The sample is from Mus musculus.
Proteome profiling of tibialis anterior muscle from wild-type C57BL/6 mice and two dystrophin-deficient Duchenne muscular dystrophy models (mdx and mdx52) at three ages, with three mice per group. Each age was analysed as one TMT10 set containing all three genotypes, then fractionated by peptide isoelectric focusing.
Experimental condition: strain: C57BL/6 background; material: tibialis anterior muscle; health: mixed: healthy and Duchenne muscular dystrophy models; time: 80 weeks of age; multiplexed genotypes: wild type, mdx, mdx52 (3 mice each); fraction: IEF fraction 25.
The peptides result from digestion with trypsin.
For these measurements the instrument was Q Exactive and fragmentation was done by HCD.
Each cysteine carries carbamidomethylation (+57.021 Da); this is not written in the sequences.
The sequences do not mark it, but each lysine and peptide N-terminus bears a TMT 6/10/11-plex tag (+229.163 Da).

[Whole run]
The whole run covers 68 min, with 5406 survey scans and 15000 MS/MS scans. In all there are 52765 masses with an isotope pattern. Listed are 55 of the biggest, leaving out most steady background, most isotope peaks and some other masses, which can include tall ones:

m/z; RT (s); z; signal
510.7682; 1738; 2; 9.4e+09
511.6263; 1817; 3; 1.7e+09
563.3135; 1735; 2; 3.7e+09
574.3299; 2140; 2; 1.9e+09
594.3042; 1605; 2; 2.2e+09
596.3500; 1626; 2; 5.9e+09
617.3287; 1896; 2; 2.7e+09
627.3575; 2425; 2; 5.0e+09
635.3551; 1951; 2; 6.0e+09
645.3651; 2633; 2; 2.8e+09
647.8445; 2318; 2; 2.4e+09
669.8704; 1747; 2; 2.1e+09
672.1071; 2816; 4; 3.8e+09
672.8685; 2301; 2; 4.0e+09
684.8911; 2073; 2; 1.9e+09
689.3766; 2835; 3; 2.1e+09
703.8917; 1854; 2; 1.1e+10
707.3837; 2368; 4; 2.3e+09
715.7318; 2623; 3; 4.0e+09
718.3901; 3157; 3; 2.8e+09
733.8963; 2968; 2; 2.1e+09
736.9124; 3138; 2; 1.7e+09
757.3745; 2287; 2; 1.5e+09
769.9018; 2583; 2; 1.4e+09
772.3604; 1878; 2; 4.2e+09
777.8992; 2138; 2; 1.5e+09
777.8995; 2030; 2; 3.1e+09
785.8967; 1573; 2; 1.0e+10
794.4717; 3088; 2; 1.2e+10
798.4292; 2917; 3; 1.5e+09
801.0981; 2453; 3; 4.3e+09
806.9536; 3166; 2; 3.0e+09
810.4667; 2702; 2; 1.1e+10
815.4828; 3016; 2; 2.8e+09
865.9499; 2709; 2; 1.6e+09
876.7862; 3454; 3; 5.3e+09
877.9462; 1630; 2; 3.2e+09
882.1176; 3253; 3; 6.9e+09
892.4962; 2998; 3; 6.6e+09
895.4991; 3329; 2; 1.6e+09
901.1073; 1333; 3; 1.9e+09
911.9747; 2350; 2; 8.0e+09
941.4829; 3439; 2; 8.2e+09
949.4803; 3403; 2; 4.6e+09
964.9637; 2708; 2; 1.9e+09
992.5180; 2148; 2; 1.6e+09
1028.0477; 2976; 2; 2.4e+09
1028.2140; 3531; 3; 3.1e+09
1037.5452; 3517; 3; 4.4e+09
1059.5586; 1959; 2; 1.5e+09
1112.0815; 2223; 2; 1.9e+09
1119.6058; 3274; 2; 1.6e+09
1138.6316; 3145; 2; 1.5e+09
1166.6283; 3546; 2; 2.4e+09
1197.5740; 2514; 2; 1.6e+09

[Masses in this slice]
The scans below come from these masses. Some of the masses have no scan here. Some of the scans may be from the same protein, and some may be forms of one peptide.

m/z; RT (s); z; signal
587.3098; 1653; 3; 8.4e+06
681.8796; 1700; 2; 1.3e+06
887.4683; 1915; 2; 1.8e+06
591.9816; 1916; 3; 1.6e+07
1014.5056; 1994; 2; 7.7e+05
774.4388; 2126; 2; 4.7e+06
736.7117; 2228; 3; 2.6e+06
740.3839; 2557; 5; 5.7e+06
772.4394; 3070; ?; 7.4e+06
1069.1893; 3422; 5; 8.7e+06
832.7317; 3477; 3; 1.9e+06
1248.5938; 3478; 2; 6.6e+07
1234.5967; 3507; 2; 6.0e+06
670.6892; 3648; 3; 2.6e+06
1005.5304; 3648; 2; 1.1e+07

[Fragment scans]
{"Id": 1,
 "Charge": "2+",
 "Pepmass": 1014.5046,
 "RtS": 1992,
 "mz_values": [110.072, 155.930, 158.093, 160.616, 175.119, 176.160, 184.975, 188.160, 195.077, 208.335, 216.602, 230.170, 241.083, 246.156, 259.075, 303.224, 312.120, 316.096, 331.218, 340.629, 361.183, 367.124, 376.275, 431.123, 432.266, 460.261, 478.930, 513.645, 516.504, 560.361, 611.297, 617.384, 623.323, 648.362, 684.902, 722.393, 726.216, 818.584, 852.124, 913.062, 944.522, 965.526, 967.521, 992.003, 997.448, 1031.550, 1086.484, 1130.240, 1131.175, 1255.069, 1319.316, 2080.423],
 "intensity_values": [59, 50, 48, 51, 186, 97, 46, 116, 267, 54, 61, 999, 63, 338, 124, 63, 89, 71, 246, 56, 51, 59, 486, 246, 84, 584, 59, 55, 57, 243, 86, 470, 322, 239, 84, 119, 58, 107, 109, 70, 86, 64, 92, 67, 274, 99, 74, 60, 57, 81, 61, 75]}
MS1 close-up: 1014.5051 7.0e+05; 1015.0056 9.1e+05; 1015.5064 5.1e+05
Candidates, best first: {"TEYVCDSPTEGPSK": "99%"}
Protein: Vezatin (Vezt, Q3ZK22)
Peak assignments: {"tag ion": 230.170, "a1": 303.224, "b1": 331.218, "y1": 376.275, "a2": 432.266, "b2": 460.261, "y3": 560.361, "y4": 617.384, "b3": 623.323, "b4": 722.393, "y7": 944.522, "b6": 997.448, "y8": 1031.550}

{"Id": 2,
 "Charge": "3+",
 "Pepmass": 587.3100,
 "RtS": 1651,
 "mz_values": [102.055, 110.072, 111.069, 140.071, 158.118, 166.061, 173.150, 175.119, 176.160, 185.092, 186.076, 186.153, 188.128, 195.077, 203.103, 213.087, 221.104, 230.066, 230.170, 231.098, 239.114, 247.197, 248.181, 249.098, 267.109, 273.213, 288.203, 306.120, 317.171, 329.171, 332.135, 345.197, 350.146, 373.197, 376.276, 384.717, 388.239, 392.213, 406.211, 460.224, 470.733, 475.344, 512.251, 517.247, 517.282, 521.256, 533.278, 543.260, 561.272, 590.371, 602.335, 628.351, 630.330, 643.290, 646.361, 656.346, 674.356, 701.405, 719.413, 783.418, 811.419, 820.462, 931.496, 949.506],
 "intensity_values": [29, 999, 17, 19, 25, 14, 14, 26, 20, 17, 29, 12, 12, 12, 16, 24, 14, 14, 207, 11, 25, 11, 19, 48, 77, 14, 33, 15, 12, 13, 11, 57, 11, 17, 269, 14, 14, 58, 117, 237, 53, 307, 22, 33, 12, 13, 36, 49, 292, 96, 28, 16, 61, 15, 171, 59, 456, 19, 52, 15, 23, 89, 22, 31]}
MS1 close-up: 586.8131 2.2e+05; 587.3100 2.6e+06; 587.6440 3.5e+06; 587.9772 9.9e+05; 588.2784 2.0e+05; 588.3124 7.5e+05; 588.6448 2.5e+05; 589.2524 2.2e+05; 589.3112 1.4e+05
Candidates, best first: {"DDTLHETEDVK": "99%"}
Protein: Cytochrome b-c1 complex subunit 7 (Uqcrb, Q9D855)
Peak assignments: {"immonium E": 102.055, "immonium H": 110.072, "internal ET-CO": 203.103, "internal ET-H2O": 213.087, "tag ion": 230.170, "internal ET": 231.098, "internal HE-CO": 239.114, "internal HE-H2O": 249.098, "internal HE": 267.109, "b1": 345.197, "y1": 376.276, "b5^2+": 406.211, "b2": 460.224, "b6^2+": 470.733, "y2": 475.344, "b7-H2O^2+": 512.251, "b7^2+": 521.256, "a3": 533.278, "b3-H2O": 543.260, "b3": 561.272, "y3": 590.371, "b9^2+": 643.290, "a4": 646.361, "b4-H2O": 656.346, "b4": 674.356, "y4-H2O": 701.405, "y4": 719.413, "a5": 783.418, "b5": 811.419, "y5": 820.462, "y6-H2O": 931.496, "y6": 949.506}

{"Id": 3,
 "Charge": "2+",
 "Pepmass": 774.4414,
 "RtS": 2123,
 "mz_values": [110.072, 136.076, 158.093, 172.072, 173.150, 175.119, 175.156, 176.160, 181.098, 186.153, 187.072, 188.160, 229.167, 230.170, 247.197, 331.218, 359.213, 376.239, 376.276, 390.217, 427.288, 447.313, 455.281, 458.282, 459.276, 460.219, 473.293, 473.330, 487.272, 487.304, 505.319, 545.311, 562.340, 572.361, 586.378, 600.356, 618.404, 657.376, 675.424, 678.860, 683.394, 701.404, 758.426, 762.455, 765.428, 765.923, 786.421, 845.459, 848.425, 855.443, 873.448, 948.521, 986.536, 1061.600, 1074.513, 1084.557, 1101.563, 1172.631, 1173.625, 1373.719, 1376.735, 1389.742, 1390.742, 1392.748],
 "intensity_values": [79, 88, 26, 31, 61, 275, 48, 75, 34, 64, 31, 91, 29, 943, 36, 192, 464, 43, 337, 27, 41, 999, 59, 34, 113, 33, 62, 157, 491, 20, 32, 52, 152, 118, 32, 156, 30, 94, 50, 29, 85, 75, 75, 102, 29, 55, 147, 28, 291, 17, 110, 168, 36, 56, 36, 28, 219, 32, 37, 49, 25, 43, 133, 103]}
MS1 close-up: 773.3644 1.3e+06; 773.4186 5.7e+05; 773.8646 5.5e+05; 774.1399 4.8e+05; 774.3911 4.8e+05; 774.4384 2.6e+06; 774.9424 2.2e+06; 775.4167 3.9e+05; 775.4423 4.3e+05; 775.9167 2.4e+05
Candidates, best first: {"EQLGESIDAK": "99%"}
Protein: Nucleolar RNA helicase 2 (Ddx21, Q9JIK5)
Peak assignments: {"internal GE": 187.072, "tag ion": 230.170, "a1": 331.218, "b1": 359.213, "y1": 376.276, "y2": 447.313, "a2": 459.276, "b2": 487.272, "y3-NH3": 545.311, "y3": 562.340, "a3": 572.361, "b3": 600.356, "b4": 657.376, "y4": 675.424, "a5": 758.426, "y5": 762.455, "prec-H2O^2+": 765.428, "prec-NH3^2+": 765.923, "b5": 786.421, "a6": 845.459, "b6-H2O": 855.443, "b6": 873.448, "y7": 948.521, "b7": 986.536, "y8": 1061.600, "b8": 1101.563, "y9-NH3": 1172.631, "y9-NH3 iso1": 1173.625}

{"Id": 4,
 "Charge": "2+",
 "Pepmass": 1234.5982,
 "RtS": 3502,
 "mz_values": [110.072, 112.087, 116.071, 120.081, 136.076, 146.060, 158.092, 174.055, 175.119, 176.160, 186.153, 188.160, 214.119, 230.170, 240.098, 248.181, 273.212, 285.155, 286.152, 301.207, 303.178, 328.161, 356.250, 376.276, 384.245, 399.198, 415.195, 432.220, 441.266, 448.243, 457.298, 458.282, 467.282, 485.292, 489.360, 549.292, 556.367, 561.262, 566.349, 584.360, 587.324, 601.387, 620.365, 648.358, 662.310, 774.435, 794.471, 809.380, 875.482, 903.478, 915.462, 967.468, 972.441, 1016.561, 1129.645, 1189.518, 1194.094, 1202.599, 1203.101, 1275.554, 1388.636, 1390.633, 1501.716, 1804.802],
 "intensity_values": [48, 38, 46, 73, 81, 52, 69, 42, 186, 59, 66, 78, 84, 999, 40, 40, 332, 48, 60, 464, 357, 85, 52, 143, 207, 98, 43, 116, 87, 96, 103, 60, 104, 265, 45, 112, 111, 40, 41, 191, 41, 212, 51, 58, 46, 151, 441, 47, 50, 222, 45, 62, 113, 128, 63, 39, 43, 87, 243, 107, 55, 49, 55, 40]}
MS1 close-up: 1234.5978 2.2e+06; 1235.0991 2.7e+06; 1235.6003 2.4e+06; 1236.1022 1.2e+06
Candidates, best first: {"AM[+15.9949]TVW[+3.9949]ELISSEYFTEEQR": "90%"}
Protein: Plectin (Plec, Q9QXS1)
Peak assignments: {"immonium R-NH3": 112.087, "immonium F": 120.081, "immonium Y": 136.076, "y1-NH3": 158.092, "y1": 175.119, "tag ion": 230.170, "a1": 273.212, "y2-NH3": 286.152, "b1": 301.207, "y2": 303.178, "b2-CH4SO": 384.245, "y3-NH3": 415.195, "y3": 432.220, "b2": 448.243, "b3-CH4SO": 485.292, "b3": 549.292, "y4": 561.262, "b4-CH4SO": 584.360, "a4": 620.365, "b4": 648.358, "y5": 662.310, "b5-CH4SO": 774.435, "y6": 809.380, "b6-CH4SO": 903.478, "b6": 967.468, "y7": 972.441, "b7-CH4SO": 1016.561, "b8-CH4SO": 1129.645, "prec-CH4SO^2+": 1202.599, "prec-CH4SO^2+ iso1": 1203.101, "y10": 1275.554, "y11": 1388.636, "y12": 1501.716}

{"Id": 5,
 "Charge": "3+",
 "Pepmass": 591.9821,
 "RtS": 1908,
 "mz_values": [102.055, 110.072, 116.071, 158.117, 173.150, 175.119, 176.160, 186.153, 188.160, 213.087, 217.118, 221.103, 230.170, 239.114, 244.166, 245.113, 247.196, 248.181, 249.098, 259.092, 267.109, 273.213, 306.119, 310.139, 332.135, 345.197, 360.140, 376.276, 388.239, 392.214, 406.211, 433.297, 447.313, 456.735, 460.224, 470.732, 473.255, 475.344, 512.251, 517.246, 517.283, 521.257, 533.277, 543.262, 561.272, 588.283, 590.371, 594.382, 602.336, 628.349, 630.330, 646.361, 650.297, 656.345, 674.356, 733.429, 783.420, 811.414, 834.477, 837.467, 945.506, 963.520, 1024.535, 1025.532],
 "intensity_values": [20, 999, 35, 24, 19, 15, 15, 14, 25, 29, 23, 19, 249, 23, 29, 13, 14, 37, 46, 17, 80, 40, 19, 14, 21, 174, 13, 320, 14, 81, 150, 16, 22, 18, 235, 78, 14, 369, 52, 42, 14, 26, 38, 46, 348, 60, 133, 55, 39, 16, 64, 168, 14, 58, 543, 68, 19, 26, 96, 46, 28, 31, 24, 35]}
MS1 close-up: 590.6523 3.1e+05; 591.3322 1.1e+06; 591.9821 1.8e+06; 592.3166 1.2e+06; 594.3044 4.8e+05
Relative to scan 2, the neutral mass is about 14.02 Da heavier. Shared peaks include scan 2's b4, b5, b5^2+, b6^2+, b7^2+, y1, y2 and y3. Moved by the same mass, divided by the ion's charge: scan 2's b9^2+ to 650.297, y4 to 733.429, y5 to 834.477, y6 to 963.520.
Candidates, best first: {"DDTLHETE[+14.0157]DVK": "90%"}
Protein: Cytochrome b-c1 complex subunit 7 (Uqcrb, Q9D855)
Peak assignments: {"immonium E": 102.055, "immonium H": 110.072, "internal TE[+14.0157]-CO": 217.118, "tag ion": 230.170, "internal HE-CO": 239.114, "internal TE[+14.0157]": 245.113, "internal HE-H2O": 249.098, "internal E[+14.0157]D": 259.092, "internal HE": 267.109, "b1": 345.197, "internal TE[+14.0157]D": 360.140, "y1": 376.276, "b5^2+": 406.211, "b2": 460.224, "b6^2+": 470.732, "y6-H2O^2+": 473.255, "y2": 475.344, "b7-H2O^2+": 512.251, "b7^2+": 521.257, "a3": 533.277, "b3-H2O": 543.262, "b3": 561.272, "y3": 590.371, "a4": 646.361, "b9^2+": 650.297, "b4-H2O": 656.345, "b4": 674.356, "y4": 733.429, "a5": 783.420, "b5": 811.414, "y5": 834.477, "y6-H2O": 945.506, "y6": 963.520}

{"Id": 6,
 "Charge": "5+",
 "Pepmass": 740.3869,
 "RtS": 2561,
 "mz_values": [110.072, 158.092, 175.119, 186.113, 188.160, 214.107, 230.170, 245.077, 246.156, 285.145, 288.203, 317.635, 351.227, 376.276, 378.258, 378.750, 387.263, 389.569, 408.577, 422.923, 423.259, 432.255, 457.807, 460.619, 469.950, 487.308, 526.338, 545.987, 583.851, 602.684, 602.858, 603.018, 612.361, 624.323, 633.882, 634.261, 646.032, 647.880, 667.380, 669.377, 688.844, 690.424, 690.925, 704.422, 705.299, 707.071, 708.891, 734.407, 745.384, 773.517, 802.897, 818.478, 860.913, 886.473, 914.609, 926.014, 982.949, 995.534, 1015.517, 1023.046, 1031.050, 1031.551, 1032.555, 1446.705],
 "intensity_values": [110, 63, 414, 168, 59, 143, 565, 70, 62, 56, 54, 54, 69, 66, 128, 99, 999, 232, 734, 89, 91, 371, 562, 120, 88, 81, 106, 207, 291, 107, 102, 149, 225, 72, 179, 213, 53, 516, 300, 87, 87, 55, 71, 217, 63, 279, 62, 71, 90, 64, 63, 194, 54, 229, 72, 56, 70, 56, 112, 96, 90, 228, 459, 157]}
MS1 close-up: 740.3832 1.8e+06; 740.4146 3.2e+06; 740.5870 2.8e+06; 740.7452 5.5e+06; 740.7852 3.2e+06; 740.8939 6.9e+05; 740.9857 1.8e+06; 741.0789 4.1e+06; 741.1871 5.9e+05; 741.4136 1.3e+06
Candidates, best first: {"VKLDHDGAILDVDEDDIEKANAPSCDR": "99%"}
Protein: Unconventional myosin-XVIIIa (Myo18a, A0A4Y5WWJ7)
Peak assignments: {"immonium H": 110.072, "y1-NH3": 158.092, "y1": 175.119, "tag ion": 230.170, "internal DE": 245.077, "y5^2+": 317.635, "b5^3+": 351.227, "b6^3+": 389.569, "b7^3+": 408.577, "b8^3+": 432.255, "b4^2+": 457.807, "b9^3+": 469.950, "internal EK": 487.308, "b5^2+": 526.338, "b11^3+": 545.987, "b6^2+": 583.851, "b7^2+": 612.361, "y9^2+": 624.323, "y5": 634.261, "b8^2+": 647.880, "y10^2+": 688.844, "b9^2+": 704.422, "y6": 705.299, "y11^2+": 745.384, "y12^2+": 802.897, "b11^2+": 818.478, "b4": 914.609}

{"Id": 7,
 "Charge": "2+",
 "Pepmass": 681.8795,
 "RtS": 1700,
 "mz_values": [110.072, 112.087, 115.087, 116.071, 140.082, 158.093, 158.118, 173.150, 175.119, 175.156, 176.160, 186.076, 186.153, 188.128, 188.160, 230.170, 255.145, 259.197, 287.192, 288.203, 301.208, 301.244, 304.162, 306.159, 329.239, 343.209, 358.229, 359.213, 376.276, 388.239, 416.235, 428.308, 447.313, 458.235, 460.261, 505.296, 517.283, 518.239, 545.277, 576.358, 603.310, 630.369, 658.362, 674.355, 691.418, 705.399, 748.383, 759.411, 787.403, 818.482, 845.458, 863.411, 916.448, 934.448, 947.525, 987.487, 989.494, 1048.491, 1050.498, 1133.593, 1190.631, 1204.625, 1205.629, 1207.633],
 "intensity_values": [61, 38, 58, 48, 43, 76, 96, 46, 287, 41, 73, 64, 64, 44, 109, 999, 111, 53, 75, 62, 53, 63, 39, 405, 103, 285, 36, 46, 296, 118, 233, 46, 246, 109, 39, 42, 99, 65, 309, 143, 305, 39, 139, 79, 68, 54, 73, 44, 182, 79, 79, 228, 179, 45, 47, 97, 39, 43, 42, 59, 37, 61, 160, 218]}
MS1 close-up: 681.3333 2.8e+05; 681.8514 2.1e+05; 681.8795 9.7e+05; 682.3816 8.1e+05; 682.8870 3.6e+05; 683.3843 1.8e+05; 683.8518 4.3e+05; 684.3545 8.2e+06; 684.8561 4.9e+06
Candidates, best first: {"LEGEEEAK": "55%"}
Protein: Ryanodine receptor 2 (Ryr2, E9Q401), if the peptide is right
Peak assignments: {"tag ion": 230.170, "y1": 376.276, "y2": 447.313, "y3": 576.358, "a4": 630.369, "b4": 658.362, "y4": 705.399, "a5": 759.411, "b5": 787.403, "b6": 916.448, "b7": 987.487}

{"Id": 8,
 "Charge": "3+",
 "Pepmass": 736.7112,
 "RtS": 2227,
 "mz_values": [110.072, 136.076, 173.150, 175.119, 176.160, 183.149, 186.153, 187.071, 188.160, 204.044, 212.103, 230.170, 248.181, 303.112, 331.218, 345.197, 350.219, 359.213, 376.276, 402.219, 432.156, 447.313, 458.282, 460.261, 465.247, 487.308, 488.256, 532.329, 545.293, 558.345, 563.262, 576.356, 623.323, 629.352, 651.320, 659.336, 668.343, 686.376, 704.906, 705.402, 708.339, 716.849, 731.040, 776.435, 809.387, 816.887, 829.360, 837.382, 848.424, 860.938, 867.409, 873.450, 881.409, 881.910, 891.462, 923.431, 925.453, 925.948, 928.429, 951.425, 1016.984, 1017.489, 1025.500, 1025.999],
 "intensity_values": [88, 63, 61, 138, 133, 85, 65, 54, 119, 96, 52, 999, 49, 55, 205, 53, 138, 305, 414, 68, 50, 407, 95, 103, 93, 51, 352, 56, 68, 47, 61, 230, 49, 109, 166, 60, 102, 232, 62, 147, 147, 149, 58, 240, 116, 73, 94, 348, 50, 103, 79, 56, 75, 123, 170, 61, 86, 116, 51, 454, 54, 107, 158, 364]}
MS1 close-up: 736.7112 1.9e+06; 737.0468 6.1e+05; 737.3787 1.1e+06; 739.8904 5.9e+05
Candidates, best first: {"EEYGENPLRDAEEAK": "99%"}
Protein: Dual specificity protein phosphatase 22 (Dusp22, Q99N11)
Peak assignments: {"immonium Y": 136.076, "internal GE": 187.071, "internal NP": 212.103, "tag ion": 230.170, "a1": 331.218, "b1": 359.213, "y1": 376.276, "y2": 447.313, "a2": 460.261, "b2": 488.256, "y3-H2O": 558.345, "y3": 576.356, "a3": 623.323, "y9^2+": 629.352, "b3": 651.320, "b9^2+": 659.336, "y10^2+": 686.376, "y4": 705.402, "b4": 708.339, "b10^2+": 716.849, "prec-NH3^3+": 731.040, "y5": 776.435, "a5": 809.387, "b12^2+": 816.887, "b5": 837.382, "y13^2+": 860.938, "y6-H2O": 873.450, "b13^2+": 881.409, "b13^2+ iso1": 881.910, "y6": 891.462, "a6": 923.431, "y14^2+": 925.453, "y14^2+ iso1": 925.948, "b6": 951.425}

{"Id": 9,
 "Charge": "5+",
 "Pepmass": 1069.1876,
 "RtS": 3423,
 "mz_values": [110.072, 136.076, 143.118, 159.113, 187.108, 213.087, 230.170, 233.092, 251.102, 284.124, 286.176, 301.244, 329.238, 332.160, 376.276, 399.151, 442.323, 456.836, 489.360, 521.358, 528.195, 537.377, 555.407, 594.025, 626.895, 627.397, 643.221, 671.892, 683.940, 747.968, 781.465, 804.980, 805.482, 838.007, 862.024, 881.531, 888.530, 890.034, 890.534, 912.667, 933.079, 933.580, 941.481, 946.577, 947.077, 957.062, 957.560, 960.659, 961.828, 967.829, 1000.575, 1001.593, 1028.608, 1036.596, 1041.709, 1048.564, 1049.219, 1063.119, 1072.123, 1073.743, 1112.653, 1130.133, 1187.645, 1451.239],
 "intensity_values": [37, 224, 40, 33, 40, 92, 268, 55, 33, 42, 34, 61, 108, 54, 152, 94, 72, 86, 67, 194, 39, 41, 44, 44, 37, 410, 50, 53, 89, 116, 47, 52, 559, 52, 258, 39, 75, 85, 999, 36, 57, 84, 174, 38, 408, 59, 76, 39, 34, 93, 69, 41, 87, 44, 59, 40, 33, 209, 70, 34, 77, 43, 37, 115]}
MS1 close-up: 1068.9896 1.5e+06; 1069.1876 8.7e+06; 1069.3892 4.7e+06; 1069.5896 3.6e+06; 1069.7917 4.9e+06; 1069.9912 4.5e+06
Candidates, best first: {"VILKEPDLQDLGIYSVVVPDADEDTSASHTLTEEELNKLK via the M+1 peak": "99%"}
Protein: Myomesin-3 (Myom3, A2ABU4)
Peak assignments: {"immonium H": 110.072, "immonium Y": 136.076, "internal SV-CO": 159.113, "internal SV": 187.108, "internal PD": 213.087, "tag ion": 230.170, "internal YS-H2O": 233.092, "internal YS": 251.102, "internal PDA": 284.124, "internal SVV": 286.176, "a1": 301.244, "b1": 329.238, "y1": 376.276, "internal PDAD": 399.151, "b2": 442.323, "b4^2+": 456.836, "y2": 489.360, "b5^2+": 521.358, "internal PDADE": 528.195, "y5^2+": 537.377, "b3": 555.407, "b7^2+": 627.397, "internal PDADED": 643.221, "b8^2+": 683.940, "b9^2+": 747.968, "y9^2+": 781.465, "b10^2+": 805.482, "y10^2+": 838.007, "b11^2+": 862.024, "b12-H2O^2+": 881.531, "y11^2+": 888.530, "b12^2+": 890.534, "b4": 912.667, "b13^2+": 947.077, "y12^2+": 957.062, "y12^2+ iso1": 957.560, "y4": 960.659, "y22^3+": 967.829, "y13^2+": 1000.575, "b14^2+": 1028.608, "b5": 1041.709, "b15-H2O^2+": 1063.119, "b15^2+": 1072.123, "y5": 1073.743, "b16-H2O^2+": 1112.653, "y16^2+": 1130.133, "y17^2+": 1187.645, "y22^2+": 1451.239}

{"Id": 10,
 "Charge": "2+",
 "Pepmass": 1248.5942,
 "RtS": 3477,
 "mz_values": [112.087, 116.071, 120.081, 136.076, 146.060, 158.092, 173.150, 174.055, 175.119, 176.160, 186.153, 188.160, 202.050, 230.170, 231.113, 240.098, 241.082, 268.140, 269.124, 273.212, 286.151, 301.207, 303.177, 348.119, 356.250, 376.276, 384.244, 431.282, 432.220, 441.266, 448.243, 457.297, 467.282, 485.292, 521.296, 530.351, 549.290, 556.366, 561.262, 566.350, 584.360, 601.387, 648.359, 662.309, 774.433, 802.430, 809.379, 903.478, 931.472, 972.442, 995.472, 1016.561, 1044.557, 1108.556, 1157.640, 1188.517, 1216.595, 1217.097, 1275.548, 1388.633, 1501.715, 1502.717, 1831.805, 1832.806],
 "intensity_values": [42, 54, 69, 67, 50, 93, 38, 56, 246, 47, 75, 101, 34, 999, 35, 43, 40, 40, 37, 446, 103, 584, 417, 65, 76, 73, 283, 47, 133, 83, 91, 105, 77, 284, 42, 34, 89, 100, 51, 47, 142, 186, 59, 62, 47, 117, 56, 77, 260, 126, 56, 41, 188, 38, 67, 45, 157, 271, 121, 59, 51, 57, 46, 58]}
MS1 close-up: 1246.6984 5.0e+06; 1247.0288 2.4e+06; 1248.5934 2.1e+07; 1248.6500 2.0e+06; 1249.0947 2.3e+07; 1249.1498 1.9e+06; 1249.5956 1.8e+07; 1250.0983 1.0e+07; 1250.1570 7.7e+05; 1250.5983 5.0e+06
Compared with scan 4, this peptide measures about 27.99 Da heavier. Recurring here: that scan's y3, y4, y5, y6, y7, y10, y11 and y12. Shifted by that mass: that scan's b6 to 995.472.
Candidates, best first: {"AM[+15.9949]TVW[+31.9898]ELISSEYFTEEQR": "90%"}
Protein: Plectin (Plec, Q9QXS1)
Peak assignments: {"immonium R-NH3": 112.087, "immonium F": 120.081, "immonium Y": 136.076, "y1-NH3": 158.092, "y1": 175.119, "tag ion": 230.170, "a1": 273.212, "y2-NH3": 286.151, "b1": 301.207, "y2": 303.177, "internal W[+31.9898]E": 348.119, "b2-CH4SO": 384.244, "y3": 432.220, "b2": 448.243, "b3-CH4SO": 485.292, "a3": 521.296, "b3": 549.290, "y4": 561.262, "b4-CH4SO": 584.360, "b4": 648.359, "y5": 662.309, "b5-CH4SO": 802.430, "y6": 809.379, "b6-CH4SO": 931.472, "y7": 972.442, "b6": 995.472, "b7-CH4SO": 1044.557, "b7": 1108.556, "b8-CH4SO": 1157.640, "y9": 1188.517, "prec-CH4SO^2+": 1216.595, "prec-CH4SO^2+ iso1": 1217.097, "y10": 1275.548, "y11": 1388.633, "y12": 1501.715, "y12 iso1": 1502.717, "y14-NH3": 1831.805, "y14-NH3 iso1": 1832.806}

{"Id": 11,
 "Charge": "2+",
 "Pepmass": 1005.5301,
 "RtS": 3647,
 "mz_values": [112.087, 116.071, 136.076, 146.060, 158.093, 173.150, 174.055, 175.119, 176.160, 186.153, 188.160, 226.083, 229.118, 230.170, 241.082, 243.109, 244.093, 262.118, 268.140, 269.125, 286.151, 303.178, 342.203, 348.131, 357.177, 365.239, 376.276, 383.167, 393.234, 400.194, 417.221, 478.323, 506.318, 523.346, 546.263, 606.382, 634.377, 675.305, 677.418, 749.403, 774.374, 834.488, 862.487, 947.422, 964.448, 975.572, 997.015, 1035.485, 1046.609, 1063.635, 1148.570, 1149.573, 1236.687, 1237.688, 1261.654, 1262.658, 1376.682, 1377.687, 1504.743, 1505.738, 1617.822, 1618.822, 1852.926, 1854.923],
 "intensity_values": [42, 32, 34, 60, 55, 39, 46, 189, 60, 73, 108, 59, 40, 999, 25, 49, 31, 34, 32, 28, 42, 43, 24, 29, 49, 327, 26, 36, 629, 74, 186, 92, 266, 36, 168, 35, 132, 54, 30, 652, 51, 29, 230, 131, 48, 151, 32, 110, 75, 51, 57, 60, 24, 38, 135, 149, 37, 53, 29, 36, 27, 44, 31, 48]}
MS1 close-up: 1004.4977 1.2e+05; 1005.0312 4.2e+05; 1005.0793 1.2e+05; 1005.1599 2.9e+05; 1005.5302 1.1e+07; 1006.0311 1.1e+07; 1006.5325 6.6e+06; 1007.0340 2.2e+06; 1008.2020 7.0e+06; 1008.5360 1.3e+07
Candidates, best first: {"YLQDLLAW[+3.9949]VEENQR": "90%"}
Protein: Plectin (Plec, Q9QXS1)
Peak assignments: {"immonium R-NH3": 112.087, "immonium Y": 136.076, "y1-NH3": 158.093, "y1": 175.119, "internal DL": 229.118, "tag ion": 230.170, "internal NQ": 243.109, "internal QD": 244.093, "internal AW[+3.9949]": 262.118, "y2-NH3": 286.151, "y2": 303.178, "internal DLL": 342.203, "internal LQD": 357.177, "a1": 365.239, "b1": 393.234, "y3-NH3": 400.194, "y3": 417.221, "a2": 478.323, "b2": 506.318, "y4": 546.263, "a3": 606.382, "b3": 634.377, "y5": 675.305, "b4": 749.403, "y6": 774.374, "a5": 834.488, "b5": 862.487, "y7-NH3": 947.422, "y7": 964.448, "b6": 975.572, "prec-NH3^2+": 997.015, "y8": 1035.485, "b7": 1046.609, "y9": 1148.570, "y9 iso1": 1149.573, "b8": 1236.687, "y10": 1261.654, "y10 iso1": 1262.658, "y11": 1376.682, "y11 iso1": 1377.687, "y12": 1504.743, "y12 iso1": 1505.738, "y13": 1617.822, "y13 iso1": 1618.822}

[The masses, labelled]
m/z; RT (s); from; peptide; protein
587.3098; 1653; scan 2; DDTLHETEDVK; Uqcrb
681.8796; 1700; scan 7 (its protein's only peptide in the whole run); LEGEEEAK (uncertain); Ryr2, if the peptide is right (rests on one peptide)
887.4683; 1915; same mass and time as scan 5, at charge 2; DDTLHETE[+14.0157]DVK; Uqcrb
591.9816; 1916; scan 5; DDTLHETE[+14.0157]DVK; Uqcrb
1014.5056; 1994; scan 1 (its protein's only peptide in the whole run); TEYVCDSPTEGPSK; Vezt (rests on one peptide)
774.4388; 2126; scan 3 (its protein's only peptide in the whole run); EQLGESIDAK; Ddx21 (rests on one peptide)
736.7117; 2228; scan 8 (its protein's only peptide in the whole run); EEYGENPLRDAEEAK; Dusp22 (rests on one peptide)
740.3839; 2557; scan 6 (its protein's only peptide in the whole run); VKLDHDGAILDVDEDDIEKANAPSCDR; Myo18a (rests on one peptide)
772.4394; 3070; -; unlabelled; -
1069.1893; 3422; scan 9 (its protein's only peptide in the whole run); VILKEPDLQDLGIYSVVVPDADEDTSASHTLTEEELNKLK via the M+1 peak; Myom3 (rests on one peptide)
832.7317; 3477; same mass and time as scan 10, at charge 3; AM[+15.9949]TVW[+31.9898]ELISSEYFTEEQR; Plec
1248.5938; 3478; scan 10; AM[+15.9949]TVW[+31.9898]ELISSEYFTEEQR; Plec
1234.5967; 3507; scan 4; AM[+15.9949]TVW[+3.9949]ELISSEYFTEEQR; Plec
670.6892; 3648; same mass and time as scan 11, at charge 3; YLQDLLAW[+3.9949]VEENQR; Plec
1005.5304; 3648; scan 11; YLQDLLAW[+3.9949]VEENQR; Plec

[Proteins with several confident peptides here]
- Scans 4, 10 and 11: 2 peptides of Plectin (Plec, Q9QXS1). These scans cover residues 669-682 and 3394-3411 of its 4691 residues.